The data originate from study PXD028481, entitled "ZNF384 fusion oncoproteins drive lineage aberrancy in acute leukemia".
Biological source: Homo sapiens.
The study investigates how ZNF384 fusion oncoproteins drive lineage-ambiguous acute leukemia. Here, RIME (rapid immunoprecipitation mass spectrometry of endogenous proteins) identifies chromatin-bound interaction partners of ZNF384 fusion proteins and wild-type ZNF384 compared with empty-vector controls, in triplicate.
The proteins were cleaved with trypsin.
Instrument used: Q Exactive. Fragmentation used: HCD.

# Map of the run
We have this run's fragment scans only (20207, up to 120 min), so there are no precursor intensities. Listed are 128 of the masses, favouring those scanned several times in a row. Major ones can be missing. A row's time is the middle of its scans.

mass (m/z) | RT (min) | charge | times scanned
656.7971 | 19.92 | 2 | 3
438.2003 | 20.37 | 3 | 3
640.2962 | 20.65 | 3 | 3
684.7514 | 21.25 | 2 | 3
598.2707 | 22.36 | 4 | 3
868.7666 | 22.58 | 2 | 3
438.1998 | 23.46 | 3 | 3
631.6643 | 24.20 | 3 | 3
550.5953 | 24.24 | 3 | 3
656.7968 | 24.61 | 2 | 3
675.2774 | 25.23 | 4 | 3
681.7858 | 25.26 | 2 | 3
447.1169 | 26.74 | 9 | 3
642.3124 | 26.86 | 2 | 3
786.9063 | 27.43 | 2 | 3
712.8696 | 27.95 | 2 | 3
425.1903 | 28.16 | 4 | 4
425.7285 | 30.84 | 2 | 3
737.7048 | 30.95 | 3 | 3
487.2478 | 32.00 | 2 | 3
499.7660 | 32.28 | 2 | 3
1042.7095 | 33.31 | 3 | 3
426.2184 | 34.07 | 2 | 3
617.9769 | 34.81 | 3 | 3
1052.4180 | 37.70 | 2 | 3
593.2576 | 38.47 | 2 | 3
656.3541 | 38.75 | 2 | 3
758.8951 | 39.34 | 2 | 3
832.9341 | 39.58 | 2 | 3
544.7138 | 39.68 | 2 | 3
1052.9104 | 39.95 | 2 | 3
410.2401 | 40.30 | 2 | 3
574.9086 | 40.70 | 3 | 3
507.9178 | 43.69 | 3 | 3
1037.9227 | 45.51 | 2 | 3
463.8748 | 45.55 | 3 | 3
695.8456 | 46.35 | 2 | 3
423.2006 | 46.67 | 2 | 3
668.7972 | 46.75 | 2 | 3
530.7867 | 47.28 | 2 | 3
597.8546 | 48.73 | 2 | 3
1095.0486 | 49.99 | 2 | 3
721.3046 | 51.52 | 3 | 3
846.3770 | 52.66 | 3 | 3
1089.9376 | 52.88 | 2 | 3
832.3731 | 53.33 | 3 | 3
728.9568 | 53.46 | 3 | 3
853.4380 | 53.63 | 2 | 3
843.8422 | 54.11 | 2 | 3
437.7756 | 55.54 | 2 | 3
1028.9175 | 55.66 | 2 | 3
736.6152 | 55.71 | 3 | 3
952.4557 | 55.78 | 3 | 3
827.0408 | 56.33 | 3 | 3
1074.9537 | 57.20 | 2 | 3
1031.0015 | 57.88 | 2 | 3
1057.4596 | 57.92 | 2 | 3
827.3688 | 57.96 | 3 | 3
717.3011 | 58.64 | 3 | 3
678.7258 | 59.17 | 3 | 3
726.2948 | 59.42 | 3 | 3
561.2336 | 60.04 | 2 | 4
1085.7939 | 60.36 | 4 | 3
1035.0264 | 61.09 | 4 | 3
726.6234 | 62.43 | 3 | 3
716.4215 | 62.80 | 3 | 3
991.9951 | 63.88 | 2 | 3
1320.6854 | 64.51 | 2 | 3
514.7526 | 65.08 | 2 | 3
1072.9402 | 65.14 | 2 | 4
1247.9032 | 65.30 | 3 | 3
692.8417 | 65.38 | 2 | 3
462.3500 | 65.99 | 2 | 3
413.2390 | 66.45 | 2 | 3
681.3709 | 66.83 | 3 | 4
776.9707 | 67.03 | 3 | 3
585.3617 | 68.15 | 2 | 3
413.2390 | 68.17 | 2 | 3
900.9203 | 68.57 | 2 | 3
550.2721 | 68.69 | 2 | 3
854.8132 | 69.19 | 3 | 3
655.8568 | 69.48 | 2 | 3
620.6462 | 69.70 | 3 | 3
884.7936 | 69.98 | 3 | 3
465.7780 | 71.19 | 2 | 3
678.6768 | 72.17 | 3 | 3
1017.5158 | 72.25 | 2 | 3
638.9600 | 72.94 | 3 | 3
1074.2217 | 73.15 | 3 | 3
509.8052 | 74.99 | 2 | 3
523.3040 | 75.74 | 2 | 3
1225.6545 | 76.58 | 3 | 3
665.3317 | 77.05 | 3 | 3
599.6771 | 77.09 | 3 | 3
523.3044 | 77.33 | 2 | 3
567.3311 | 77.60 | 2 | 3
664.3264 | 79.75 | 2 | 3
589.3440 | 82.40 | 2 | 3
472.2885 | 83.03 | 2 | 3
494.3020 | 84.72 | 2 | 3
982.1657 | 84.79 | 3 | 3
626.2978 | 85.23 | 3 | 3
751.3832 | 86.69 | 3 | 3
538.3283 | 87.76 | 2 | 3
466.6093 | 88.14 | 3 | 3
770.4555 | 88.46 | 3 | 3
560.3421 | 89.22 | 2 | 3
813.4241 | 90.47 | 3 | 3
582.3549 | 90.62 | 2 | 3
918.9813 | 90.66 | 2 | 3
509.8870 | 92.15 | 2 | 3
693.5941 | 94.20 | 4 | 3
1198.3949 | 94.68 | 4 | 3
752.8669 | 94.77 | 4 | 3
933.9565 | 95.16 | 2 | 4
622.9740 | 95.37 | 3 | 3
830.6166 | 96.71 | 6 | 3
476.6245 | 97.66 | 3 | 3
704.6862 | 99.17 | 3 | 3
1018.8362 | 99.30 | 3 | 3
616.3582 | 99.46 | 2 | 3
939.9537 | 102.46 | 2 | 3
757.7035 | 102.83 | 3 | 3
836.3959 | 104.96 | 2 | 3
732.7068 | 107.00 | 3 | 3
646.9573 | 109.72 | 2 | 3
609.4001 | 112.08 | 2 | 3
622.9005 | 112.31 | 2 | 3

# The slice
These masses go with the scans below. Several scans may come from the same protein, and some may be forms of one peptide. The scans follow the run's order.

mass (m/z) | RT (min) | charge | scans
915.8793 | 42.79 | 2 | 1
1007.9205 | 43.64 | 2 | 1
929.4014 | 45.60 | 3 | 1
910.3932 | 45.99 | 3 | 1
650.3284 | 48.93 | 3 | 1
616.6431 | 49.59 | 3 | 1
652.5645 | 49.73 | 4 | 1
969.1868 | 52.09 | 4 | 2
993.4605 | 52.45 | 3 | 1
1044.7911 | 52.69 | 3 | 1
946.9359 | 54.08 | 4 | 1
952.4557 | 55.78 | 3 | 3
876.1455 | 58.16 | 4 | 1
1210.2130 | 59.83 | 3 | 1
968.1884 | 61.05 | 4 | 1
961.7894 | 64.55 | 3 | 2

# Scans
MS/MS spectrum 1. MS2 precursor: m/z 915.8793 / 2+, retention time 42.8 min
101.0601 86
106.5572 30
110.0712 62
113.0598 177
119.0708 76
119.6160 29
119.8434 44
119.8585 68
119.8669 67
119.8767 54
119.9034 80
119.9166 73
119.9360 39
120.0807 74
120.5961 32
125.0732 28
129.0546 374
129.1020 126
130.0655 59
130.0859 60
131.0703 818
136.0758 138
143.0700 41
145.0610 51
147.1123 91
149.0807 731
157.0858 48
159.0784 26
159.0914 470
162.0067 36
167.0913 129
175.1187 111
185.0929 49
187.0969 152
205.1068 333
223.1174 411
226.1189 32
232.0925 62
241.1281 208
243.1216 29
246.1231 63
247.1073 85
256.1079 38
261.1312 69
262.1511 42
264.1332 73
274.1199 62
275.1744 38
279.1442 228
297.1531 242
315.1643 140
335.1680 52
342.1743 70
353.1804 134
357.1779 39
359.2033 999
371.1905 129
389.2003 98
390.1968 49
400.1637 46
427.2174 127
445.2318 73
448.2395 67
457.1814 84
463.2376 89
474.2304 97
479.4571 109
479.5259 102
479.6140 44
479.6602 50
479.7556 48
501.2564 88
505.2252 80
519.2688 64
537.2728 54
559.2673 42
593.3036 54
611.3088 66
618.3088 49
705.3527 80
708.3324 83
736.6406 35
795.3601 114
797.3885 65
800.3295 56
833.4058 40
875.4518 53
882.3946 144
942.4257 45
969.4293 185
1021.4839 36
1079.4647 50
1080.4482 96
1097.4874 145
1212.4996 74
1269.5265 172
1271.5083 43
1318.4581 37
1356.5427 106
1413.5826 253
Sequence: SGSWGSGDQSSSSFDPSR
How sure: 99%
Source protein: Transcription factor E2-alpha (TCF3, P15923)
Assignments: y3 (359.2033), imm. W (159.0914), y14 (1413.5826), y9 (969.4293), y12 (1269.5265), y10 (1097.4874), y8 (882.3946), y7 (795.3601), y1 (175.1187), y13 (1356.5427), y4 (474.2304), y10-NH3 (1080.4482), b5-H2O (457.1814), y6 (708.3324), imm. F (120.0807), y11 (1212.4996), y3-NH3 (342.1743), b3 (232.0925), y15²⁺ (800.3295), b2 (145.0610), y10-H2O (1079.4647), b4-H2O (400.1637), y2 (262.1511)

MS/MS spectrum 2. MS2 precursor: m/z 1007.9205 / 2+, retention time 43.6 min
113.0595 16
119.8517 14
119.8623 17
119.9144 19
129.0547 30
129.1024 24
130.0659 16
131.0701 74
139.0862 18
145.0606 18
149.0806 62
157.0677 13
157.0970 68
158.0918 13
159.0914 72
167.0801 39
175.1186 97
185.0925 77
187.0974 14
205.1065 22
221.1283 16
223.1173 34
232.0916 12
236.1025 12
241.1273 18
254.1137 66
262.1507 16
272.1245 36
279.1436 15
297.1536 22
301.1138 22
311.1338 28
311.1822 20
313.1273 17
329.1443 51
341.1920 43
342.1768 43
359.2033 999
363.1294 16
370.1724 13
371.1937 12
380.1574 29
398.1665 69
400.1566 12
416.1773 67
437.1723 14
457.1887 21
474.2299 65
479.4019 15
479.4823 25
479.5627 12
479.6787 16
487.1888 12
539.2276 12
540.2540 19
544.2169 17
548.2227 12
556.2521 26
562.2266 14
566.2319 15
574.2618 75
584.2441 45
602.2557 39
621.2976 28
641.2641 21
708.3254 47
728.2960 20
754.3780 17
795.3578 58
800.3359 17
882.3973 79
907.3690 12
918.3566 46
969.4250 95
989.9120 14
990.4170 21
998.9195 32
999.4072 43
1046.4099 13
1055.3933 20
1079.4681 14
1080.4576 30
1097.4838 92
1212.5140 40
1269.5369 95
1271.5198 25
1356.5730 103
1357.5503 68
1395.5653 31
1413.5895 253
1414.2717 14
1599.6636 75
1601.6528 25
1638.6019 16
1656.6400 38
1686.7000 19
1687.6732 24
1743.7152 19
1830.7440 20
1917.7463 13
Against scan 1, this peptide measures about 184.08 Da heavier. The peaks in common include scan 1's y7, y8, y9, y10, y11, y12, y14 and y15²⁺. Shifted by that mass: that scan's b2 to 329.1443 (b4 here), b3 to 416.1773 (b5 here).
Sequence: PSSGSWGSGDQSSSSFDPSR
How sure: 99%
Source protein: Transcription factor E2-alpha (TCF3, P15923)
Assignments: y3 (359.2033), y14 (1413.5895), y13 (1356.5730), y1 (175.1186), y12 (1269.5369), y9 (969.4250), y10 (1097.4838), y8 (882.3973), b2 (185.0925), y15 (1599.6636), a6 (574.2618), imm. W (159.0914), b5-H2O (398.1665), a2 (157.0970), b5 (416.1773), b3-H2O (254.1137), y4 (474.2299), y7 (795.3578), b4 (329.1443), y6 (708.3254), b10 (918.3566), b6-H2O (584.2441), y3-H2O (341.1920), precursor-NH3²⁺ (999.4072), y3-NH3 (342.1768), y11 (1212.5140), b2-H2O (167.0801), b6 (602.2557), b17 (1656.6400), b3 (272.1245), precursor-H2O²⁺ (998.9195), y14-H2O (1395.5653), y10-NH3 (1080.4576), b4-H2O (311.1338), y5 (621.2976), internal GDQ (301.1138), b7-H2O (641.2641), y18 (1830.7440), b8-H2O (728.2960), y16 (1686.7000), y17 (1743.7152), internal SG (145.0606), y15²⁺ (800.3359), y2 (262.1507), y10-H2O (1079.4681), y1-NH3 (158.0918), b11 (1046.4099), internal SSG (232.0916), y18-NH3²⁺ (907.3690)

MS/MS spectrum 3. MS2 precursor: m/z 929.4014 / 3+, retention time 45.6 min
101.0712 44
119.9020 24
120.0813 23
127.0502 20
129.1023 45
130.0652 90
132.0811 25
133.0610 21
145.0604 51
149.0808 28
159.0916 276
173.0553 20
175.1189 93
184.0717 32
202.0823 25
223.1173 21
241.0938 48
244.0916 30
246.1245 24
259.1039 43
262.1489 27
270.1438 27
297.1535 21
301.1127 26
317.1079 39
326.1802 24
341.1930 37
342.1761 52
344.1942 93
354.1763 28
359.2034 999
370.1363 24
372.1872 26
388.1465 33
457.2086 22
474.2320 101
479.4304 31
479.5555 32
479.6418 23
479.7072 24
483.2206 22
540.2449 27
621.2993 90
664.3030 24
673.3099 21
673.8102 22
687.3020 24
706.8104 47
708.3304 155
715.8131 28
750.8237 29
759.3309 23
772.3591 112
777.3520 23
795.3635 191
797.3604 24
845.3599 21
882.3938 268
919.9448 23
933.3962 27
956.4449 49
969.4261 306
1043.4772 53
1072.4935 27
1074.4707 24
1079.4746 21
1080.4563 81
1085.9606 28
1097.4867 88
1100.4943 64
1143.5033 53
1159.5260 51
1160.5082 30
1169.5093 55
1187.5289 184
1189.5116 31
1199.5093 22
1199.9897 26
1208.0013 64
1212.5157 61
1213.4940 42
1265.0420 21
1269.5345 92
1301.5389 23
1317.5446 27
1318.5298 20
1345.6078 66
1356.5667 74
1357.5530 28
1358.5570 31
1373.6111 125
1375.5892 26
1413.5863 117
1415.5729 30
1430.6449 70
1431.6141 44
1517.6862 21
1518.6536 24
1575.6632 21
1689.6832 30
Against scan 2, this peptide measures about 771.36 Da heavier. The peaks in common include scan 2's y7, y8, y9, y10, y11, y12, y13 and y14. Moved by the same mass: that scan's b2 to 956.4449 (b10 here), b3 to 1043.4772 (b11 here), b4 to 1100.4943 (b12 here), b5 to 1187.5289 (b13 here), b6 to 1373.6111 (b14 here).
Sequence: GGSGLEDRPSSGSWGSGDQSSSSFDPSR
How sure: 99%
Source protein: Transcription factor E2-alpha (TCF3, P15923)
Assignments: y3 (359.2034), y9 (969.4261), imm. W (159.0916), y8 (882.3938), y7 (795.3635), b13 (1187.5289), y6 (708.3304), b14 (1373.6111), y14 (1413.5863), b8 (772.3591), y4 (474.2320), y1 (175.1189), a5 (344.1942), y12 (1269.5345), y5 (621.2993), y10 (1097.4867), y10-NH3 (1080.4563), y13 (1356.5667), b15 (1430.6449), a14 (1345.6078), b12 (1100.4943), y23²⁺ (1208.0013), y11 (1212.5157), b13-H2O (1169.5093), b11 (1043.4772), y3-NH3 (342.1761), internal GS (145.0604), b10 (956.4449), b4-H2O (241.0938), b15-H2O²⁺ (706.8104), imm. Q (101.0712), b4 (259.1039), internal GSGD (317.1079), y3-H2O (341.1930), internal SGDQ (388.1465), b3-H2O (184.0717), internal DQ (244.0916), b16-NH3²⁺ (750.8237), b5-H2O (354.1763), b15²⁺ (715.8131), y2 (262.1489), y10-H2O²⁺ (540.2449), internal GDQ (301.1127), b5 (372.1872), b3 (202.0823), b14²⁺ (687.3020), imm. F (120.0813), b16²⁺ (759.3309), y7-H2O (777.3520), y4-NH3 (457.2086), b6-H2O (483.2206), b18²⁺ (845.3599), y10-H2O (1079.4746), internal GS-H2O (127.0502), internal GD (173.0553)

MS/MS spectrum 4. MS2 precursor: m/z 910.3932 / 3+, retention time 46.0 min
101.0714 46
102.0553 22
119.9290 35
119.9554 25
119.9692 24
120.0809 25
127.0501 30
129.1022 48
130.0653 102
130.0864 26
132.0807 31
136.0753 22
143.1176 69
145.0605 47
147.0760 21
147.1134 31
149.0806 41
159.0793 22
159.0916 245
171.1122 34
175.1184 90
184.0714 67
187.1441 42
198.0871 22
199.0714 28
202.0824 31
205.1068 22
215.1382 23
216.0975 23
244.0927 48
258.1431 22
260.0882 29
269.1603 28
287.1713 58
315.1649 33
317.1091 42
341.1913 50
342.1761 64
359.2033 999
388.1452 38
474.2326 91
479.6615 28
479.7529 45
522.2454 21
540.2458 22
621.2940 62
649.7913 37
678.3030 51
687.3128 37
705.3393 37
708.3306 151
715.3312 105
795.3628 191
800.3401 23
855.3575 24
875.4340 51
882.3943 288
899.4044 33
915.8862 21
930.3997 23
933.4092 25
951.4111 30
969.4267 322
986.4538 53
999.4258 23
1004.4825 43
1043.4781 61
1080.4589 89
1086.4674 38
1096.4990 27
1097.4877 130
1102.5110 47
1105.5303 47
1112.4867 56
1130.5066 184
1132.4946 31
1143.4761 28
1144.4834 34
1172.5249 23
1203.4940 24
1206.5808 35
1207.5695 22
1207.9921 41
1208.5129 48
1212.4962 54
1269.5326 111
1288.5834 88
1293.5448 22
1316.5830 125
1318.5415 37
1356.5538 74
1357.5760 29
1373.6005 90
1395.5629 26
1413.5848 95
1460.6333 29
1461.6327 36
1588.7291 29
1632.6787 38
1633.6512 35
Relative to scan 3, the neutral mass is about 57.02 Da lighter. Shared peaks include that scan's y8, y9, y10, y11, y12, y13, y14 and y23²⁺. Moved by the same mass: that scan's b3 to 145.0605 (b2 here), b4 to 202.0824 (b3 here), b5 to 315.1649 (b4 here), b8 to 715.3312 (b7 here), b10 to 899.4044 (b9 here).
Sequence: GSGLEDRPSSGSWGSGDQSSSSFDPSR
How sure: 99%
Source protein: Transcription factor E2-alpha (TCF3, P15923)
Assignments: y3 (359.2033), y9 (969.4267), y8 (882.3943), imm. W (159.0916), y7 (795.3628), b12 (1130.5066), y6 (708.3306), y10 (1097.4877), b13 (1316.5830), y12 (1269.5326), b7 (715.3312), y14 (1413.5848), y4 (474.2326), y1 (175.1184), b14 (1373.6005), y10-NH3 (1080.4589), a13 (1288.5834), y13 (1356.5538), internal GL-CO (143.1176), b3-H2O (184.0714), y3-NH3 (342.1761), y5 (621.2940), b11 (1043.4781), a4 (287.1713), b12-H2O (1112.4867), y11 (1212.4962), b10 (986.4538), b14-H2O²⁺ (678.3030), y3-H2O (341.1913), internal DQ (244.0927), a12 (1102.5110), b2 (145.0605), imm. Q (101.0714), internal GSGD (317.1091), y23²⁺ (1207.9921), b17 (1632.6787), internal SGDQ (388.1452), b13-H2O²⁺ (649.7913), b14²⁺ (687.3128), b15 isotope (1461.6327), internal GL (171.1122), b9 (899.4044), b4 (315.1649), b3 (202.0824), y9-H2O (951.4111), b2-H2O (127.0501), b15 (1460.6333), internal SGD (260.0882), y22²⁺ (1143.4761), y14-H2O (1395.5629), imm. F (120.0809), y20-NH3²⁺ (999.4258), internal QS (216.0975), y15²⁺ (800.3401), internal SGL (258.1431), y10-H2O²⁺ (540.2458), internal QS-H2O (198.0871), imm. E (102.0553), b11²⁺ (522.2454), y18²⁺ (915.8862)

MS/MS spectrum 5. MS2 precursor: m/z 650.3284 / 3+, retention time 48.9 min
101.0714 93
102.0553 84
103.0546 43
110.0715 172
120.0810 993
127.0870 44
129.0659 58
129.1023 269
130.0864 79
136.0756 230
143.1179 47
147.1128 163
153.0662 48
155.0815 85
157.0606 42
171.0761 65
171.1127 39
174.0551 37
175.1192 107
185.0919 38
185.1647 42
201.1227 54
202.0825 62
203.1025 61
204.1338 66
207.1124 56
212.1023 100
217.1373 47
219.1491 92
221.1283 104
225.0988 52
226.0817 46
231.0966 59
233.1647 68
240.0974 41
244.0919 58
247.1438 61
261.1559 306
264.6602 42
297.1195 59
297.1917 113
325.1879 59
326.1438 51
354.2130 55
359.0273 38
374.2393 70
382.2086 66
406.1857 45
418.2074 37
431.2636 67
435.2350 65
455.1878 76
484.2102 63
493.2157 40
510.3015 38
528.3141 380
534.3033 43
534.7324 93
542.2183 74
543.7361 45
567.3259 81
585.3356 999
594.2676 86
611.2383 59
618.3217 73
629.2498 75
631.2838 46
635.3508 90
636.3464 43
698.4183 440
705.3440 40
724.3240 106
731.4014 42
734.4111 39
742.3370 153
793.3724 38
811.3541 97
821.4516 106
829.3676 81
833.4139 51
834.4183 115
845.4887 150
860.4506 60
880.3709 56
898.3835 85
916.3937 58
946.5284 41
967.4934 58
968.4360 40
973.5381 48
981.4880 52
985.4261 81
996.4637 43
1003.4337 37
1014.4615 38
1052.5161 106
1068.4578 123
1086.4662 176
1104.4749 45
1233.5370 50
Sequence: TESHSSLSSSTFLGPGLGGK
How sure: 99%
Source protein: Transcription factor E2-alpha (TCF3, P15923)
Assignments: y7 (585.3356), imm. F (120.0810), y8 (698.4183), y6 (528.3141), y3 (261.1559), y1-H2O (129.1023), b11-H2O (1086.4662), imm. H (110.0715), y1 (147.1128), b7 (742.3370), y9 (845.4887), b7-H2O (724.3240), internal GPG (212.1023), b8-H2O (811.3541), internal GP (155.0815), b9-H2O (898.3835), imm. E (102.0553), b8 (829.3676), b10-H2O (985.4261), y1-NH3 (130.0864), b4 (455.1878), b6 (629.2498), b5 (542.2183), y4 (374.2393), y5 (431.2636), y2 (204.1338), internal PGLGG (382.2086), a2 (203.1025), internal LGPG (325.1879), b6-H2O (611.2383), b2 (231.0966), b9 (916.3937), internal SL (201.1227), internal SH (225.0988), b12-H2O (1233.5370), internal LG-CO (143.1179), b8-H2O²⁺ (406.1857), b11-H2O²⁺ (543.7361), b11 (1104.4749), internal GP-CO (127.0870), y6²⁺ (264.6602), y10 (946.5284), b10-H2O²⁺ (493.2157), internal LG (171.1127), b10 (1003.4337)

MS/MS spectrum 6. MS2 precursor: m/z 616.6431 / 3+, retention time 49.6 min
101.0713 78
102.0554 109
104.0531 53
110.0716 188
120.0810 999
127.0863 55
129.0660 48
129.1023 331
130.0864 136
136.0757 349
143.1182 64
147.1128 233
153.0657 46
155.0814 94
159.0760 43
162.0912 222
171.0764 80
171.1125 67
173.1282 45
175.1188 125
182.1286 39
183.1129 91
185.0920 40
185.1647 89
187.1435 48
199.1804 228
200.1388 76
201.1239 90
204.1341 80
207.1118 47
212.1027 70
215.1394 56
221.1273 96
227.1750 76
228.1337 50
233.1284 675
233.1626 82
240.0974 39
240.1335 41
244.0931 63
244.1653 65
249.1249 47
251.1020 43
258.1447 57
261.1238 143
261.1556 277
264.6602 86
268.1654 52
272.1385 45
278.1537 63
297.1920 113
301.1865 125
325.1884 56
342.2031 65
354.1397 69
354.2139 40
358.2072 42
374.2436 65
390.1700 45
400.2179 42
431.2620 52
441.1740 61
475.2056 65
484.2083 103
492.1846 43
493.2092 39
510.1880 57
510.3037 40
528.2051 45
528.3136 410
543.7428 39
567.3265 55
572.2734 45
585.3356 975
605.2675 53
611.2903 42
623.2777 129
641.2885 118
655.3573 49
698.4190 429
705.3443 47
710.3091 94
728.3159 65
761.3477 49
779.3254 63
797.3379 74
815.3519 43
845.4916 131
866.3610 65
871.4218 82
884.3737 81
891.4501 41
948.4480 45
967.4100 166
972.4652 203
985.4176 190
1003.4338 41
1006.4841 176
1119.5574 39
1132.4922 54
Relative to scan 5, the neutral mass is about 101.06 Da lighter. Shared peaks include scan 5's y3, y4, y5, y6, y6²⁺, y7, y8 and y9. Shifted by that mass: scan 5's b4 to 354.1397 (b3 here), b5 to 441.1740 (b4 here), b6 to 528.2051 (b5 here), b7 to 641.2885 (b6 here), b8 to 728.3159 (b7 here).
Sequence: ESHSSLSSSTFLGPGLGGK
How sure: 99%
Source protein: Transcription factor E2-alpha (TCF3, P15923)
Assignments: imm. F (120.0810), y7 (585.3356), y8 (698.4190), y6 (528.3136), y1-H2O (129.1023), y3 (261.1556), y1 (147.1128), b10-H2O (985.4176), imm. H (110.0716), y1-NH3 (130.0864), y9 (845.4916), b6-H2O (623.2777), b6 (641.2885), a1 (102.0554), internal TF-CO (221.1273), internal GP (155.0814), b7-H2O (710.3091), internal SL-H2O (183.1129), internal SL (201.1239), y6²⁺ (264.6602), b9-H2O (884.3737), y2 (204.1341), b8-H2O (797.3379), internal GPG (212.1027), b3 (354.1397), internal LG (171.1125), y4 (374.2436), b7 (728.3159), internal LG-CO (143.1182), b4 (441.1740), internal LGPG (325.1884), internal GP-CO (127.0863), b11-H2O (1132.4922), y5 (431.2620), internal LGP (268.1654), internal GLG (228.1337), internal TF (249.1249), internal SL-CO (173.1282), b5 (528.2051), b8 (815.3519), b10 (1003.4338), b10-H2O²⁺ (493.2092)

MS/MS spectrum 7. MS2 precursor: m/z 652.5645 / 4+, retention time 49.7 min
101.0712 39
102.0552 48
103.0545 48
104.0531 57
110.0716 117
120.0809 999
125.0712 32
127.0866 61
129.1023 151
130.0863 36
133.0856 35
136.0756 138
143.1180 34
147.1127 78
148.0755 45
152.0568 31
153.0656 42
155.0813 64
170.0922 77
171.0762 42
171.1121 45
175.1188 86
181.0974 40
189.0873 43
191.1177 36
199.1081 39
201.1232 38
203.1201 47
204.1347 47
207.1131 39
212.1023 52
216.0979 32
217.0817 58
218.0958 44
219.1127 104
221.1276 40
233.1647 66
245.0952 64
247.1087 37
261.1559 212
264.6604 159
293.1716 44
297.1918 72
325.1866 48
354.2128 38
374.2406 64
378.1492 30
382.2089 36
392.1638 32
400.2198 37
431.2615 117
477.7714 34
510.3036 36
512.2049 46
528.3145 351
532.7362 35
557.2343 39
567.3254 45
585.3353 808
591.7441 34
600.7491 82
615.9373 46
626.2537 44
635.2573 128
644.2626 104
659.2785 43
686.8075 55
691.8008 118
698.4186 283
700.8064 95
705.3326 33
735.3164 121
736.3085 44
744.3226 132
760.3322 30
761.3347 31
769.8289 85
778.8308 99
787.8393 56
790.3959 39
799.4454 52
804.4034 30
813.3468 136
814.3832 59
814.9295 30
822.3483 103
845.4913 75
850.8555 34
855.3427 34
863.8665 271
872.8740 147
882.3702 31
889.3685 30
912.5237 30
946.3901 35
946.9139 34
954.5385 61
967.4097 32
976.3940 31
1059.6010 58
Against scan 5, the neutral mass is about 658.27 Da heavier. The peaks in common include that scan's y3, y4, y5, y6, y6²⁺, y7, y8 and y9. Shifted by that mass: scan 5's b2 to 889.3685 (b8 here).
Sequence: SEGTHFTESHSSLSSSTFLGPGLGGK
How sure: 99%
Source protein: Transcription factor E2-alpha (TCF3, P15923)
Assignments: imm. F (120.0809), y7 (585.3353), y6 (528.3145), y8 (698.4186), y3 (261.1559), y6²⁺ (264.6604), y1-H2O (129.1023), b17-H2O²⁺ (872.8740), b14²⁺ (744.3226), b12-H2O²⁺ (635.2573), b14-H2O²⁺ (735.3164), b13-H2O²⁺ (691.8008), y5 (431.2615), imm. H (110.0716), b12²⁺ (644.2626), b16-H2O²⁺ (822.3483), b15-H2O²⁺ (778.8308), b13²⁺ (700.8064), b11²⁺ (600.7491), y1 (147.1127), y9 (845.4913), y4 (374.2406), internal GP (155.0813), internal GP-CO (127.0866), b2 (217.0817), b15²⁺ (787.8393), internal GPG (212.1023), internal LGPG (325.1866), imm. E (102.0552), y2 (204.1347), b5 (512.2049), internal LG (171.1121), y7²⁺ (293.1716), b6 (659.2785), a2 (189.0873), b10²⁺ (557.2343), internal SL (201.1232), internal PGLGG (382.2089), y1-NH3 (130.0863), b11-H2O²⁺ (591.7441), internal LG-CO (143.1180), b9 (976.3940), b8 (889.3685), b7 (760.3322)

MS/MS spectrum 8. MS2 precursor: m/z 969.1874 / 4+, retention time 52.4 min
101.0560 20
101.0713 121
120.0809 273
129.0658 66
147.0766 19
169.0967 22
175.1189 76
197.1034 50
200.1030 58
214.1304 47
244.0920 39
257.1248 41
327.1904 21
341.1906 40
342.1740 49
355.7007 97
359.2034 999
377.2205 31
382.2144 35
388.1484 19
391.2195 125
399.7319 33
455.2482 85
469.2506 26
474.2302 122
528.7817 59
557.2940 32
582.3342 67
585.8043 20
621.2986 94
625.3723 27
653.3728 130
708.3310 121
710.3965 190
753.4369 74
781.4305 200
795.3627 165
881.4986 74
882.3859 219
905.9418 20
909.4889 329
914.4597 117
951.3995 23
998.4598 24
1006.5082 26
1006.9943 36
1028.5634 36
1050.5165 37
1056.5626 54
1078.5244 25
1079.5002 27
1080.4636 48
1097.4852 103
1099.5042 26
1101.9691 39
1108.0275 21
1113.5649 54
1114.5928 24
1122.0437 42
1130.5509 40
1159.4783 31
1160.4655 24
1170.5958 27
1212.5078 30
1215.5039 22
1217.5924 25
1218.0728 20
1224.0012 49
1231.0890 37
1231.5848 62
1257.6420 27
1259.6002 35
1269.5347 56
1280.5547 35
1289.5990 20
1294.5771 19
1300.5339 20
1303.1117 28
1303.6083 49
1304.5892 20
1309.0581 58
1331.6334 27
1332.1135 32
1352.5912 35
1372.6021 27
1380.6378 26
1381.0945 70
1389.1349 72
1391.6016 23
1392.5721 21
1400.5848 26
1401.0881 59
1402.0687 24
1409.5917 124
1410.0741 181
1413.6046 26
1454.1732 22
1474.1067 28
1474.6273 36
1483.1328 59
Against scan 3, the neutral mass is about 1087.54 Da heavier. Shared peaks include that scan's y5, y6, y7, y8, y10, y11, y12 and y14. Moved by the same mass, divided by the ion's charge: scan 3's b14²⁺ to 1231.0890 (b25²⁺ here), b15²⁺ to 1259.6002 (b26²⁺ here), b16²⁺ to 1303.1117 (b27²⁺ here), b18²⁺ to 1389.1349 (b29²⁺ here).
Sequence: GRPASLAGAQFGGSGLEDRPSSGSW(+31.99)GSGDQSSSSFDPSR
How sure: 90%
Source protein: Transcription factor E2-alpha (TCF3, P15923)
Assignments: y3 (359.2034), b10 (909.4889), imm. F (120.0809), y8 (882.3859), b9 (781.4305), b8 (710.3965), y7 (795.3627), b7 (653.3728), b9²⁺ (391.2195), y28²⁺ (1409.5917), y4 (474.2302), y6 (708.3310), imm. Q (101.0713), b19²⁺ (914.4597), y10 (1097.4852), b8²⁺ (355.7007), y5 (621.2986), b10²⁺ (455.2482), y1 (175.1189), a9 (753.4369), a10 (881.4986), b29²⁺ (1389.1349), y27²⁺ (1381.0945), b6 (582.3342), internal AG (129.0658), b25²⁺ isotope (1231.5848), b11²⁺ (528.7817), y29²⁺ (1483.1328), y28-NH3²⁺ (1401.0881), internal AQ (200.1030), y25²⁺ (1309.0581), y12 (1269.5347), b11 (1056.5626), b12 (1113.5649), b2-NH3 (197.1034), b27²⁺ isotope (1303.6083), y23²⁺ (1224.0012), y3-NH3 (342.1740), y10-NH3 (1080.4636), b2 (214.1304), b24²⁺ (1122.0437), internal GAQ (257.1248), y3-H2O (341.1906), y21²⁺ (1101.9691), internal DQ (244.0920), b25²⁺ (1231.0890), a11 (1028.5634), y29-NH3²⁺ (1474.6273), y24²⁺ (1280.5547), b4 (382.2144), b26²⁺ (1259.6002), b12²⁺ (557.2940), y22²⁺ (1159.4783), y11 (1212.5078), y29-H2O²⁺ (1474.1067), b27²⁺ (1303.1117), b28²⁺ (1331.6334), b14 (1257.6420), b13 (1170.5958), y28-H2O²⁺ (1400.5848), b21²⁺ (1006.5082), b5 (469.2506), y14 (1413.6046), b23²⁺ (1078.5244), y23-NH3²⁺ (1215.5039), internal PA (169.0967), b7²⁺ (327.1904), b19-NH3²⁺ (905.9418), b13²⁺ (585.8043), y25-NH3²⁺ (1300.5339), b27-NH3²⁺ (1294.5771), internal SGDQ (388.1484)

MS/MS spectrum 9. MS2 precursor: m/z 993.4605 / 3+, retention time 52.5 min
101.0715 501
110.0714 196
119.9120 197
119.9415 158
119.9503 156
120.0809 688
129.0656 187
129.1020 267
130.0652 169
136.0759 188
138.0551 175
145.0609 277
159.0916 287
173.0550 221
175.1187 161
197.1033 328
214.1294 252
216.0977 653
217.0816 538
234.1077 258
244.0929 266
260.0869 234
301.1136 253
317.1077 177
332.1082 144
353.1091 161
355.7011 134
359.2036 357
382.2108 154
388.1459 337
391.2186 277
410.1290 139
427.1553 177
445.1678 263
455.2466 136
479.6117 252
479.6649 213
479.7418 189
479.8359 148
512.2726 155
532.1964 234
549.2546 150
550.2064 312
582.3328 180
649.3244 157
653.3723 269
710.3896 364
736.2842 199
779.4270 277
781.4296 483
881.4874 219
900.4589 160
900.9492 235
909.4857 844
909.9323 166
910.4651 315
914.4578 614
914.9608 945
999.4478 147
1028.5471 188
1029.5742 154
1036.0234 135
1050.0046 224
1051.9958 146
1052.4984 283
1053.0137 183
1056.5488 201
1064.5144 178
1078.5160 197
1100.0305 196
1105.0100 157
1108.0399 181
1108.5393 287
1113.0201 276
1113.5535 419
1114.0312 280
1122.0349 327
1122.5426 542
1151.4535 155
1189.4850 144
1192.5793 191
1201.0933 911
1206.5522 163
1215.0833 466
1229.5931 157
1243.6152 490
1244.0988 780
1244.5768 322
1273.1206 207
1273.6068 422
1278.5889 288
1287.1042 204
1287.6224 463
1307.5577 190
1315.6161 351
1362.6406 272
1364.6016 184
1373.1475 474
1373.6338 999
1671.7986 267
Against scan 8, the neutral mass is about 895.36 Da lighter. Recurring here: scan 8's b9, b9²⁺, b10, b10²⁺, b11, b19²⁺, b23²⁺ and b24²⁺.
Sequence: GRPASLAGAQFGGSGLEDRPSSGSWGSGDQS
How sure: 99%
Source protein: Transcription factor E2-alpha (TCF3, P15923)
Assignments: b19²⁺ isotope (914.9608), b10 (909.4857), imm. F (120.0809), y2-H2O (216.0977), b19²⁺ (914.4578), b24²⁺ isotope (1122.5426), y2-NH3 (217.0816), imm. Q (101.0715), b9 (781.4296), b29²⁺ (1373.1475), b25²⁺ (1215.0833), b8 (710.3896), b28²⁺ (1315.6161), y4-H2O (388.1459), b2-NH3 (197.1033), b24²⁺ (1122.0349), y6 (550.2064), b27-NH3²⁺ (1278.5889), imm. W (159.0916), b9²⁺ (391.2186), internal GS (145.0609), b24-H2O²⁺ (1113.0201), b7 (653.3723), b18 (1671.7986), internal DQ (244.0929), y2 (234.1077), internal GDQ (301.1136), b2 (214.1294), internal SGD (260.0869), y6-H2O (532.1964), b22²⁺ (1050.0046), internal GD (173.0550), a10 (881.4874), b27²⁺ (1287.1042), b11 (1056.5488), y7 (736.2842), b23²⁺ (1078.5160), y13 (1307.5577), internal AG (129.0656), b29-NH3²⁺ (1364.6016), b6 (582.3328), internal GSGD (317.1077), b25-NH3²⁺ (1206.5522), b15-NH3²⁺ (649.3244), y12 (1151.4535), b9-H2O²⁺ (382.2108), y3-NH3 (332.1082), b10²⁺ (455.2466), b8²⁺ (355.7011)

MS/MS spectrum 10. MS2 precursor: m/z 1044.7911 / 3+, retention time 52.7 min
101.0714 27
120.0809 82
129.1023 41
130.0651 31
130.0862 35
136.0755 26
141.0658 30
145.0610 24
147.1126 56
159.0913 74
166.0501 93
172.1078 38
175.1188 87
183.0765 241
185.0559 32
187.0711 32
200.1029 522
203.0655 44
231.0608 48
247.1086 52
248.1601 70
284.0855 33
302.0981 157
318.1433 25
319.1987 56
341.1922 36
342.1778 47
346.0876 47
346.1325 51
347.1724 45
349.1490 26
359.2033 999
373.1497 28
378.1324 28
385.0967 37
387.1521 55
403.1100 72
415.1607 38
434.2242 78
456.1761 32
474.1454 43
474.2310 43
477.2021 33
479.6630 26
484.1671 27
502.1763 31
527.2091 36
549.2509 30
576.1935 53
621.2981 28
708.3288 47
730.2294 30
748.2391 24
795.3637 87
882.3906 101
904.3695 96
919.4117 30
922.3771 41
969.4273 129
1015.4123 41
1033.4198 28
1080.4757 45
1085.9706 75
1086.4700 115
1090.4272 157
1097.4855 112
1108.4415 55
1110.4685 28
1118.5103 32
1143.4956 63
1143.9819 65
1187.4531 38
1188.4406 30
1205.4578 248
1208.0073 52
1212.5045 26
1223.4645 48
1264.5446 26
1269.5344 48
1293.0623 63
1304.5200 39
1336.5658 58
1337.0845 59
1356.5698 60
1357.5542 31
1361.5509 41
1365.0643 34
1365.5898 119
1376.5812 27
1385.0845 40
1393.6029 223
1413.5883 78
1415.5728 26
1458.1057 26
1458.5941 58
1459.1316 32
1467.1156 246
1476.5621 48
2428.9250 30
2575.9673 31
Against scan 3, the neutral mass is about 346.17 Da heavier. Shared peaks include that scan's y8, y9, y10, y11, y12, y13, y14 and y23²⁺. Shifted by that mass: that scan's b8 to 1118.5103 (b11 here).
Sequence: AQFGGSGLEDRPSSGSWGSGDQSSSSFDPSR
How sure: 99%
Source protein: Transcription factor E2-alpha (TCF3, P15923)
Assignments: y3 (359.2033), b2 (200.1029), y29²⁺ (1467.1156), b2-NH3 (183.0765), y28²⁺ (1393.6029), y9 (969.4273), y21²⁺ isotope (1086.4700), y10 (1097.4855), y8 (882.3906), y1 (175.1188), y7 (795.3637), imm. F (120.0809), y14 (1413.5883), y21²⁺ (1085.9706), imm. W (159.0913), y22²⁺ (1143.4956), y25²⁺ (1293.0623), y13 (1356.5698), y26²⁺ (1336.5658), y23²⁺ (1208.0073), y12 (1269.5344), y3-NH3 (342.1778), y6 (708.3288), b3 (347.1724), y10-NH3 (1080.4757), y4 (474.2310), y28-NH3²⁺ (1385.0845), a2 (172.1078), y3-H2O (341.1922), b11 (1118.5103), y10²⁺ (549.2509), y5 (621.2981), imm. Q (101.0714), internal FGGS (349.1490), y24²⁺ (1264.5446), y11 (1212.5045), y29-H2O²⁺ (1458.1057), internal GS (145.0610)

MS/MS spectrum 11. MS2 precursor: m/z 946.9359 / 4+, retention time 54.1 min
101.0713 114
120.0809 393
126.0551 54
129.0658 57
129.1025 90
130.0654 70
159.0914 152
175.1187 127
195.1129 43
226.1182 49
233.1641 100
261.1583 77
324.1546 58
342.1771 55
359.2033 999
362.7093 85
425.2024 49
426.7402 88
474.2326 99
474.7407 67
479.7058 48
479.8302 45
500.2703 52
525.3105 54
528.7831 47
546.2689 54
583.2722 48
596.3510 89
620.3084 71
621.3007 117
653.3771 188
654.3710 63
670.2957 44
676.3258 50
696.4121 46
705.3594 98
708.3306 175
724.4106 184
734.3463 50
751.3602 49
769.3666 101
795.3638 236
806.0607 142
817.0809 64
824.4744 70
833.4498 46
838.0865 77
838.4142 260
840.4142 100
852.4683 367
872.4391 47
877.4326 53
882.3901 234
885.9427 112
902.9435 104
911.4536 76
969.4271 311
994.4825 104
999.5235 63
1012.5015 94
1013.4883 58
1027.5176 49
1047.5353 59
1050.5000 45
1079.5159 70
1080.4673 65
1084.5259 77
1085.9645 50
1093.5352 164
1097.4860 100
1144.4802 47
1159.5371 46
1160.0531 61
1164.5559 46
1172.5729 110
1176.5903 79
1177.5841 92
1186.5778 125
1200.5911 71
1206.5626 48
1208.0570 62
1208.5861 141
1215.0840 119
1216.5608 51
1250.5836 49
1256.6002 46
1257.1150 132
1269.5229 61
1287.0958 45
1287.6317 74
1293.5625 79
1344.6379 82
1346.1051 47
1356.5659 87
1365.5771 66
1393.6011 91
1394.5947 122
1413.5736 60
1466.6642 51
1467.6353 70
Against scan 10, the neutral mass is about 652.36 Da heavier. Recurring here: that scan's y8, y9, y10, y12, y13, y14, y21²⁺ and y28²⁺. Shifted by that mass: scan 10's b2 to 852.4683 (b9 here), b3 to 999.5235 (b10 here).
Sequence: RPASLAGAQFGGSGLEDRPSSGSWGSGDQSSSSFDPSR
How sure: 99%
Source protein: Transcription factor E2-alpha (TCF3, P15923)
Assignments: y3 (359.2033), imm. F (120.0809), b9 (852.4683), y9 (969.4271), y7 (795.3638), y8 (882.3901), b7 (653.3771), b8 (724.4106), y6 (708.3306), b23²⁺ (1093.5352), imm. W (159.0914), y1 (175.1187), b24²⁺ (1186.5778), b25²⁺ (1215.0840), y5 (621.3007), imm. Q (101.0713), b18²⁺ (885.9427), y10 (1097.4860), y4 (474.2326), b21-H2O²⁺ (1012.5015), b24-H2O²⁺ (1177.5841), y28²⁺ (1393.6011), b6 (596.3510), b9²⁺ (426.7402), y13 (1356.5659), b8²⁺ (362.7093), b28²⁺ (1344.6379), b23-H2O²⁺ (1084.5259), b13 (1200.5911), b14-H2O²⁺ (620.3084), a9 (824.4744), y10-NH3 (1080.4673), b10 (999.5235), y12 (1269.5229), y14 (1413.5736), internal AG (129.0658), y3-NH3 (342.1771), b5 (525.3105), b18-NH3²⁺ (877.4326), b10²⁺ (500.2703), y21²⁺ (1085.9645), b25-NH3²⁺ (1206.5626), b11²⁺ (528.7831), a8 (696.4121), b27²⁺ (1287.0958)

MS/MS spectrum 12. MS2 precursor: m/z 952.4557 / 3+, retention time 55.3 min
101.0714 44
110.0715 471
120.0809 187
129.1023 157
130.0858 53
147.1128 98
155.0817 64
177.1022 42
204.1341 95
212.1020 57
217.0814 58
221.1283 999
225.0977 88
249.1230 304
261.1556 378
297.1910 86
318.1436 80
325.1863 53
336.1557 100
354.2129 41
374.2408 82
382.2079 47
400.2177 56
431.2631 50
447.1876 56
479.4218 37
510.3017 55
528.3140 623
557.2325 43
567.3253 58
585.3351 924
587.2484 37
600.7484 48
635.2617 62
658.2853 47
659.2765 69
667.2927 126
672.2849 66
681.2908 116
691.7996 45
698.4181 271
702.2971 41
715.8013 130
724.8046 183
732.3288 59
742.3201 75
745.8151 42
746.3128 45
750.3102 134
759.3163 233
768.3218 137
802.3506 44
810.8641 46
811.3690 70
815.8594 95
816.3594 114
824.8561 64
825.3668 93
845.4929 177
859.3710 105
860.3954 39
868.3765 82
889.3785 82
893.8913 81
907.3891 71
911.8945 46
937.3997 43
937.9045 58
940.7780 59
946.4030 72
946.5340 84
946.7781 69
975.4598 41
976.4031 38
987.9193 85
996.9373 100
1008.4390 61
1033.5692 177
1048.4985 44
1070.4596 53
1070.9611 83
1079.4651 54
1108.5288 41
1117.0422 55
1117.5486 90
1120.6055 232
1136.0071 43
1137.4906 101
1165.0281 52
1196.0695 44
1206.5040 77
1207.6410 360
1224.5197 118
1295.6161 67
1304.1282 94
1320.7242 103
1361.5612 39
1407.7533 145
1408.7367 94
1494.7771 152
Against scan 7, the neutral mass is about 248.12 Da heavier. Recurring here: that scan's y2, y3, y4, y5, y6, y7, y8 and y9. Moved by the same mass, divided by the ion's charge: scan 7's b6 to 907.3891 (b8 here), b7 to 1008.4390 (b9 here), b8 to 1137.4906 (b10 here), b9 to 1224.5197 (b11 here), b10²⁺ to 681.2908 (b12²⁺ here).
Sequence: TFSEGTHFTESHSSLSSSTFLGPGLGGK
How sure: 99%
Source protein: Transcription factor E2-alpha (TCF3, P15923)
Assignments: a2 (221.1283), y7 (585.3351), y6 (528.3140), imm. H (110.0715), y3 (261.1556), y13 (1207.6410), b2 (249.1230), y8 (698.4181), b14-H2O²⁺ (759.3163), y12 (1120.6055), imm. F (120.0809), b13²⁺ (724.8046), y11 (1033.5692), y9 (845.4929), y1-H2O (129.1023), y16 (1494.7771), y15 (1407.7533), b14²⁺ (768.3218), b13-H2O²⁺ (715.8013), b11 (1224.5197), b12²⁺ (681.2908), b15-H2O²⁺ isotope (816.3594), b16-H2O²⁺ (859.3710), y14 (1320.7242), b10 (1137.4906), b19-H2O²⁺ (996.9373), b3 (336.1557), y1 (147.1128), b15-H2O²⁺ (815.8594), y2 (204.1341), y26²⁺ (1304.1282), y22²⁺ isotope (1117.5486), internal SH (225.0977), y10 (946.5340), b20-H2O²⁺ isotope (1070.9611), b16²⁺ (868.3765), y4 (374.2408), b8-H2O (889.3785), b3-H2O (318.1436), b11-H2O (1206.5040), b7-H2O (742.3201), b18-H2O²⁺ (946.4030), b8 (907.3891), precursor-NH3³⁺ (946.7781), y26-NH3²⁺ (1295.6161), b12-H2O²⁺ (672.2849), internal GP (155.0817), b15²⁺ (824.8561), b9 (1008.4390), internal SE (217.0814), internal GPG (212.1020), b4-H2O (447.1876), y22²⁺ (1117.0422), b20²⁺ (1079.4651), internal LGPG (325.1863), y1-NH3 (130.0858), b20-H2O²⁺ (1070.4596), y5 (431.2631), internal PGLGG (382.2079), b17²⁺ (911.8945), y24²⁺ (1196.0695), y21²⁺ (1048.4985), b21²⁺ (1136.0071), y22-NH3²⁺ (1108.5288), b12 (1361.5612)

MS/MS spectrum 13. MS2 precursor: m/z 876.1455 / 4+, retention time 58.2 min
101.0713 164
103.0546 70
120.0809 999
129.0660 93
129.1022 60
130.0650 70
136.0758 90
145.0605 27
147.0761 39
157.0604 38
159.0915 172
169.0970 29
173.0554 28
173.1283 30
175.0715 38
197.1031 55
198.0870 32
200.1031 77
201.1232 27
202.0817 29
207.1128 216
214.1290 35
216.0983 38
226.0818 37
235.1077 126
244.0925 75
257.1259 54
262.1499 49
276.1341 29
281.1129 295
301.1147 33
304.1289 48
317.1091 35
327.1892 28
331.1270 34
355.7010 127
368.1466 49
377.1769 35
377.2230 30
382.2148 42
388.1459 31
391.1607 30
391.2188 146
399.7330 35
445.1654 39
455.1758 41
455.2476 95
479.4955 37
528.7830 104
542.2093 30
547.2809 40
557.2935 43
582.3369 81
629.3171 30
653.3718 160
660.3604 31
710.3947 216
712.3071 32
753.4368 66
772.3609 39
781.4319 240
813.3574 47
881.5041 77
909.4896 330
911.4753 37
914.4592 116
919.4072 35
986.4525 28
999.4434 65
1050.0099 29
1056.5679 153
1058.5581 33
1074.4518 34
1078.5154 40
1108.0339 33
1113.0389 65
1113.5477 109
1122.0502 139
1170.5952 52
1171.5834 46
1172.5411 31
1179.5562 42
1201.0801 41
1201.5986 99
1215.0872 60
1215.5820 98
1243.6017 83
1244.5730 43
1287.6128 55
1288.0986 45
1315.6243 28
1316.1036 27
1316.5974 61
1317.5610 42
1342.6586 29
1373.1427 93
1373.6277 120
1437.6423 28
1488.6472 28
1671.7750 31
Against scan 9, the neutral mass is about 523.19 Da heavier. Recurring here: that scan's b11, b19²⁺, b22²⁺, b23²⁺, b24²⁺, b25²⁺, b28²⁺ and b29²⁺.
Sequence: GRPASLAGAQFGGSGLEDRPSSGSWGSGDQSSSSFD
How sure: 99%
Source protein: Transcription factor E2-alpha (TCF3, P15923)
Assignments: imm. F (120.0809), b10 (909.4896), y2 (281.1129), b9 (781.4319), b8 (710.3947), internal SF-CO (207.1128), imm. W (159.0915), imm. Q (101.0713), b7 (653.3718), b11 (1056.5679), b9²⁺ (391.2188), b24²⁺ (1122.0502), b8²⁺ (355.7010), internal SF (235.1077), b19²⁺ (914.4592), b24-NH3²⁺ (1113.5477), b11²⁺ (528.7830), b25²⁺ isotope (1215.5820), b10²⁺ (455.2476), b29²⁺ (1373.1427), internal AG (129.0660), b26²⁺ (1243.6017), b6 (582.3369), internal AQ (200.1031), internal DQ (244.0925), a9 (753.4368), b24-H2O²⁺ (1113.0389), b25²⁺ (1215.0872), b2-NH3 (197.1031), internal GAQ (257.1259), b13 (1170.5952), y3 (368.1466), b12²⁺ (557.2935), b4 (382.2148), y4 (455.1758), b23²⁺ (1078.5154), internal SS-CO (147.0761), internal SS (175.0715), internal QS (216.0983), internal SS-H2O (157.0604), internal GSGD (317.1091), b2 (214.1290), internal DQS (331.1270), internal GDQ (301.1147), internal QS-H2O (198.0870), internal SGDQ (388.1459), b14²⁺ (629.3171), y5 (542.2093), internal SL-CO (173.1283), internal QF (276.1341), internal PA (169.0970), internal GGS (202.0817), b22²⁺ (1050.0099), b7²⁺ (327.1892), b28²⁺ (1315.6243), internal GD (173.0554), internal SL (201.1232), internal GS (145.0605)

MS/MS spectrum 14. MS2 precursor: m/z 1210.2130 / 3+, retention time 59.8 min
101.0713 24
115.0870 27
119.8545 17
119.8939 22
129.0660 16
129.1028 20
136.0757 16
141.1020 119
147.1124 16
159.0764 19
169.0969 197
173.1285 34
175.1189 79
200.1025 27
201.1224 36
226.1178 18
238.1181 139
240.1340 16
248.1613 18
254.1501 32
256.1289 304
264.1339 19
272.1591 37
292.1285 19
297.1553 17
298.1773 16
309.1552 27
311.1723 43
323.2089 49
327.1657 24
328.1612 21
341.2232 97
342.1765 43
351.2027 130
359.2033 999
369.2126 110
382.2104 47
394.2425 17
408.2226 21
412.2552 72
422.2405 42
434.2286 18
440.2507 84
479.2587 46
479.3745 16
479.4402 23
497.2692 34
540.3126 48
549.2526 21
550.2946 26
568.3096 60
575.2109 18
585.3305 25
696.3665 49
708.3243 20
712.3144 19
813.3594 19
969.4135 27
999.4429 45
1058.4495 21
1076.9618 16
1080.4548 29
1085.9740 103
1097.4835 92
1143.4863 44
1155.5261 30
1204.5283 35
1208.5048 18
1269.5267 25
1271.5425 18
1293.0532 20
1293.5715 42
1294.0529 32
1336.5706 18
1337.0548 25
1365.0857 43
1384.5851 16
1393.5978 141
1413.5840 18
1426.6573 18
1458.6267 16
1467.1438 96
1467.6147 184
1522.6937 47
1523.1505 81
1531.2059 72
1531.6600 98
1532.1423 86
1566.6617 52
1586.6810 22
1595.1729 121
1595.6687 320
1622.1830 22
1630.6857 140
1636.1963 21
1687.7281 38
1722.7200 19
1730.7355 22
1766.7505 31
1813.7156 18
Relative to scan 11, this peptide measures about 156.10 Da lighter. Shared peaks include scan 11's y3, y6, y9, y10, y12, y14, y21²⁺ and y28²⁺. Moved by the same mass: scan 11's b5 to 369.2126 (b4 here), b6 to 440.2507 (b5 here), b7 to 497.2692 (b6 here), b8 to 568.3096 (b7 here), b9 to 696.3665 (b8 here).
Sequence: PASLAGAQFGGSGLEDRPSSGSWGSGDQSSSSFDPSR
How sure: 99%
Source protein: Transcription factor E2-alpha (TCF3, P15923)
Assignments: y3 (359.2033), y32²⁺ isotope (1595.6687), b3 (256.1289), b2 (169.0969), y28²⁺ (1393.5978), y33²⁺ (1630.6857), b3-H2O (238.1181), b4-H2O (351.2027), y32²⁺ (1595.1729), a2 (141.1020), b4 (369.2126), y21²⁺ (1085.9740), y29²⁺ (1467.1438), y10 (1097.4835), b5 (440.2507), y1 (175.1189), a5 (412.2552), b7 (568.3096), y31²⁺ (1566.6617), b8 (696.3665), a7 (540.3126), b6-H2O (479.2587), y22²⁺ (1143.4863), y3-NH3 (342.1765), y27²⁺ (1365.0857), b5-H2O (422.2405), internal ASL (272.1591), internal SL (201.1224), precursor-NH3³⁺ (1204.5283), b6 (497.2692), internal SL-CO (173.1285), internal ASL-H2O (254.1501), y10-NH3 (1080.4548), internal AQ (200.1025), y9 (969.4135), b7-H2O (550.2946), y12 (1269.5267), imm. Q (101.0713), y35²⁺ (1730.7355), y33-NH3²⁺ (1622.1830), y32-NH3²⁺ (1586.6810), y10²⁺ (549.2526), internal AGAQ (328.1612), y25²⁺ (1293.0532), y6 (708.3243), internal AS (159.0764), y26²⁺ (1336.5706), y14 (1413.5840), y18-NH3 (1813.7156), y28-H2O²⁺ (1384.5851), y21-H2O²⁺ (1076.9618), y29-NH3²⁺ (1458.6267), internal AG (129.0660)

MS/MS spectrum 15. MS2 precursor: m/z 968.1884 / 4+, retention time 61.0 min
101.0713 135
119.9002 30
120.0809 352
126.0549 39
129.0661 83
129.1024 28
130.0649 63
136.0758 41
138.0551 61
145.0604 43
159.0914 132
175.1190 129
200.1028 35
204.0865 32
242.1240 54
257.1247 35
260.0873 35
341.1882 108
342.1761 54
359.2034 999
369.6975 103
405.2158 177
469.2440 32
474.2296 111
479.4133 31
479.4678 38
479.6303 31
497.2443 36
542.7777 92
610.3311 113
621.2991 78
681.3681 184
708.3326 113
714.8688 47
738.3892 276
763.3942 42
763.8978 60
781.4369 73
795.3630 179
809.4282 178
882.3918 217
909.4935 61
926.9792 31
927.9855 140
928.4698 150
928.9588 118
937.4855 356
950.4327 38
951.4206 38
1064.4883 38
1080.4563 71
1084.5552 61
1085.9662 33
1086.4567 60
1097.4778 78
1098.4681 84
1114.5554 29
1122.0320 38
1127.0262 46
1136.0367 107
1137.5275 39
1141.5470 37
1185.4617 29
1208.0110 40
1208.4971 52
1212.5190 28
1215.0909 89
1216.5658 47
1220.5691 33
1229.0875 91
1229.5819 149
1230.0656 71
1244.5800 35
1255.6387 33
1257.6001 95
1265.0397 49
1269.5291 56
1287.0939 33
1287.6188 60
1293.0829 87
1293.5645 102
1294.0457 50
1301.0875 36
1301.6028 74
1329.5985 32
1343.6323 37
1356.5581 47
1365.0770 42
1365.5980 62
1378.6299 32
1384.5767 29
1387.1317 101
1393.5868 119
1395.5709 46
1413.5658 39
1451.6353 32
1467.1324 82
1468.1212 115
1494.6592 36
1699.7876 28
Against scan 8, this peptide measures about 4.00 Da lighter. Shared peaks include that scan's y4, y5, y6, y7, y8, y10, y11 and y12. Moved by the same mass, divided by the ion's charge: scan 8's b25²⁺ to 1229.0875, b26²⁺ to 1257.6001, b27²⁺ to 1301.0875, b29²⁺ to 1387.1317.
Sequence: (+27.99)-GRPASLAGAQFGGSGLEDRPSSGSWGSGDQSSSSFDPSR
How sure: 75%
Alternatives: something unlisted 25%
Source protein: Transcription factor E2-alpha (TCF3, P15923), if the peptide is right
Assignments: y3 (359.2034), b10 (937.4855), imm. F (120.0809), b8 (738.3892), y8 (882.3918), b7 (681.3681), y7 (795.3630), b9 (809.4282), b9²⁺ (405.2158), b19²⁺ (928.4698), b25²⁺ isotope (1229.5819), imm. Q (101.0713), imm. W (159.0914), y1 (175.1190), y28²⁺ (1393.5868), y6 (708.3326), b6 (610.3311), y4 (474.2296), b7²⁺ (341.1882), b24²⁺ (1136.0367), b8²⁺ (369.6975), b29²⁺ (1387.1317), b26²⁺ (1257.6001), b11²⁺ (542.7777), b25²⁺ (1229.0875), y25²⁺ (1293.0829), internal AG (129.0661), y29²⁺ (1467.1324), y5 (621.2991), y10 (1097.4778), y10-NH3 (1080.4563), b11 (1084.5552), a10 (909.4935), y12 (1269.5291), b2 (242.1240), y3-NH3 (342.1761), y13 (1356.5581), b24-H2O²⁺ (1127.0262), y14-H2O (1395.5709), internal GS (145.0604), y27²⁺ (1365.0770), y23²⁺ (1208.0110), y14 (1413.5658), y9-H2O (951.4206), b27²⁺ (1301.0875), b5 (497.2443), b31²⁺ (1494.6592), internal SGD (260.0873), internal GAQ (257.1247), internal AQ (200.1028), y21²⁺ (1085.9662), b25-NH3²⁺ (1220.5691), b28²⁺ (1329.5985), b10²⁺ (469.2440), b29-NH3²⁺ (1378.6299), y28-H2O²⁺ (1384.5767), y11 (1212.5190), b18 (1699.7876)

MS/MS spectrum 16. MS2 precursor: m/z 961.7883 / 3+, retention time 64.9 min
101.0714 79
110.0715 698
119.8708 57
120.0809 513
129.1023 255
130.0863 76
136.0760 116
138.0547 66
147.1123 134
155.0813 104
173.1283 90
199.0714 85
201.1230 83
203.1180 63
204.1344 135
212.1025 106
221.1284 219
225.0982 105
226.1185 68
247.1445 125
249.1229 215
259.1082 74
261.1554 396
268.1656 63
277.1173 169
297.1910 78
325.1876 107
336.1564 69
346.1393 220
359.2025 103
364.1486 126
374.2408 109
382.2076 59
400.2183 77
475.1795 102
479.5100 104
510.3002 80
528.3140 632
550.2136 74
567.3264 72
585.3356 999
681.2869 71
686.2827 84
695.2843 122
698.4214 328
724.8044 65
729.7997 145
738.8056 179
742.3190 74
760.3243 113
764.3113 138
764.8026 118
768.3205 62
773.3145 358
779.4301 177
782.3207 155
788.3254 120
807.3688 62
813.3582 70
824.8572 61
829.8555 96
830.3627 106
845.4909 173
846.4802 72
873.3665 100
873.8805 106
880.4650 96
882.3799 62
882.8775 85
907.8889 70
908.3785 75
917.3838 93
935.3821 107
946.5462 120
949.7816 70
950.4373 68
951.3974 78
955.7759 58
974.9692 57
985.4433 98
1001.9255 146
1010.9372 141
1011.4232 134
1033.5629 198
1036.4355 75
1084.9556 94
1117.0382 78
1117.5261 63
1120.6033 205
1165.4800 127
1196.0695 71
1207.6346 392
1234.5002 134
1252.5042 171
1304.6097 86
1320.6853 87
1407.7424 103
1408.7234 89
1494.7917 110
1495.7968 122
Against scan 12, the neutral mass is about 28.00 Da heavier. Recurring here: that scan's y10, y11, y12, y13, y15, y16, y22²⁺ and y24²⁺. Moved by the same mass: scan 12's b2 to 277.1173, b3 to 364.1486, b8 to 935.3821, b9 to 1036.4355, b10 to 1165.4800.
Sequence: (+27.99)-TFSEGTHFTESHSSLSSSTFLGPGLGGK
How sure: 85%
Alternatives: something unlisted 15%
Source protein: Transcription factor E2-alpha (TCF3, P15923)
Assignments: y7 (585.3356), imm. H (110.0715), y6 (528.3140), imm. F (120.0809), y3 (261.1554), y13 (1207.6346), b14-H2O²⁺ (773.3145), y8 (698.4214), y1-H2O (129.1023), b3-H2O (346.1393), a2 (249.1229), y12 (1120.6033), y11 (1033.5629), b13²⁺ (738.8056), y9 (845.4909), b11 (1252.5042), b2 (277.1173), b14²⁺ (782.3207), b13-H2O²⁺ (729.7997), b19-H2O²⁺ (1010.9372), y2 (204.1344), b11-H2O (1234.5002), y1 (147.1123), b10 (1165.4800), b3 (364.1486), y16 isotope (1495.7968), b12²⁺ (695.2843), b7 (788.3254), y10 (946.5462), a7 (760.3243), y16 (1494.7917), y4 (374.2408), b8 (935.3821), internal LGPG (325.1876), internal GPG (212.1025), b15-H2O²⁺ isotope (830.3627), internal SH (225.0982), internal GP (155.0813), y15 (1407.7424), b4-H2O (475.1795), b16-H2O²⁺ (873.3665), b15-H2O²⁺ (829.8555), b8-H2O (917.3838), internal SL-CO (173.1283), b16²⁺ isotope (882.8775), b12-H2O²⁺ (686.2827), internal SL (201.1230), y22²⁺ (1117.0382), y1-NH3 (130.0863), b9 (1036.4355), b2-H2O (259.1082), b5 (550.2136), y24²⁺ (1196.0695), a3 (336.1564), internal LGP (268.1656), b16²⁺ (882.3799), internal PGLGG (382.2076), precursor-H2O³⁺ (955.7759), y20²⁺ (974.9692)

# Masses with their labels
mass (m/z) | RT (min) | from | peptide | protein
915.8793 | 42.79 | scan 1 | SGSWGSGDQSSSSFDPSR | TCF3
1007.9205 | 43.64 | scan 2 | PSSGSWGSGDQSSSSFDPSR | TCF3
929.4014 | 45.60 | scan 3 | GGSGLEDRPSSGSWGSGDQSSSSFDPSR | TCF3
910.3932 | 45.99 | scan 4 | GSGLEDRPSSGSWGSGDQSSSSFDPSR | TCF3
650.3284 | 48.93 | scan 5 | TESHSSLSSSTFLGPGLGGK | TCF3
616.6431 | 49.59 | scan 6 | ESHSSLSSSTFLGPGLGGK | TCF3
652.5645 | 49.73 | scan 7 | SEGTHFTESHSSLSSSTFLGPGLGGK | TCF3
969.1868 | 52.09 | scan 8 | GRPASLAGAQFGGSGLEDRPSSGSW(+31.99)GSGDQSSSSFDPSR | TCF3
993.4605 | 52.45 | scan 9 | GRPASLAGAQFGGSGLEDRPSSGSWGSGDQS | TCF3
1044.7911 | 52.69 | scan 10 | AQFGGSGLEDRPSSGSWGSGDQSSSSFDPSR | TCF3
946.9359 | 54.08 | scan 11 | RPASLAGAQFGGSGLEDRPSSGSWGSGDQSSSSFDPSR | TCF3
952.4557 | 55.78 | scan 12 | TFSEGTHFTESHSSLSSSTFLGPGLGGK | TCF3
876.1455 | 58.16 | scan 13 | GRPASLAGAQFGGSGLEDRPSSGSWGSGDQSSSSFD | TCF3
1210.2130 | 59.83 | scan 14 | PASLAGAQFGGSGLEDRPSSGSWGSGDQSSSSFDPSR | TCF3
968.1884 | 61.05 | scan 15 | (+27.99)-GRPASLAGAQFGGSGLEDRPSSGSWGSGDQSSSSFDPSR (uncertain) | TCF3, if the peptide is right
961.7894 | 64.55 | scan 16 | (+27.99)-TFSEGTHFTESHSSLSSSTFLGPGLGGK | TCF3

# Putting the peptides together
- Scans 1, 2, 3, 4, 5, 6, 7, 8, 9, 10, 11, 12, 13, 14 and 16: 14 peptides of Transcription factor E2-alpha (TCF3, P15923). These scans cover residues 35-101 of its 654 residues. Scan 15 may belong here too.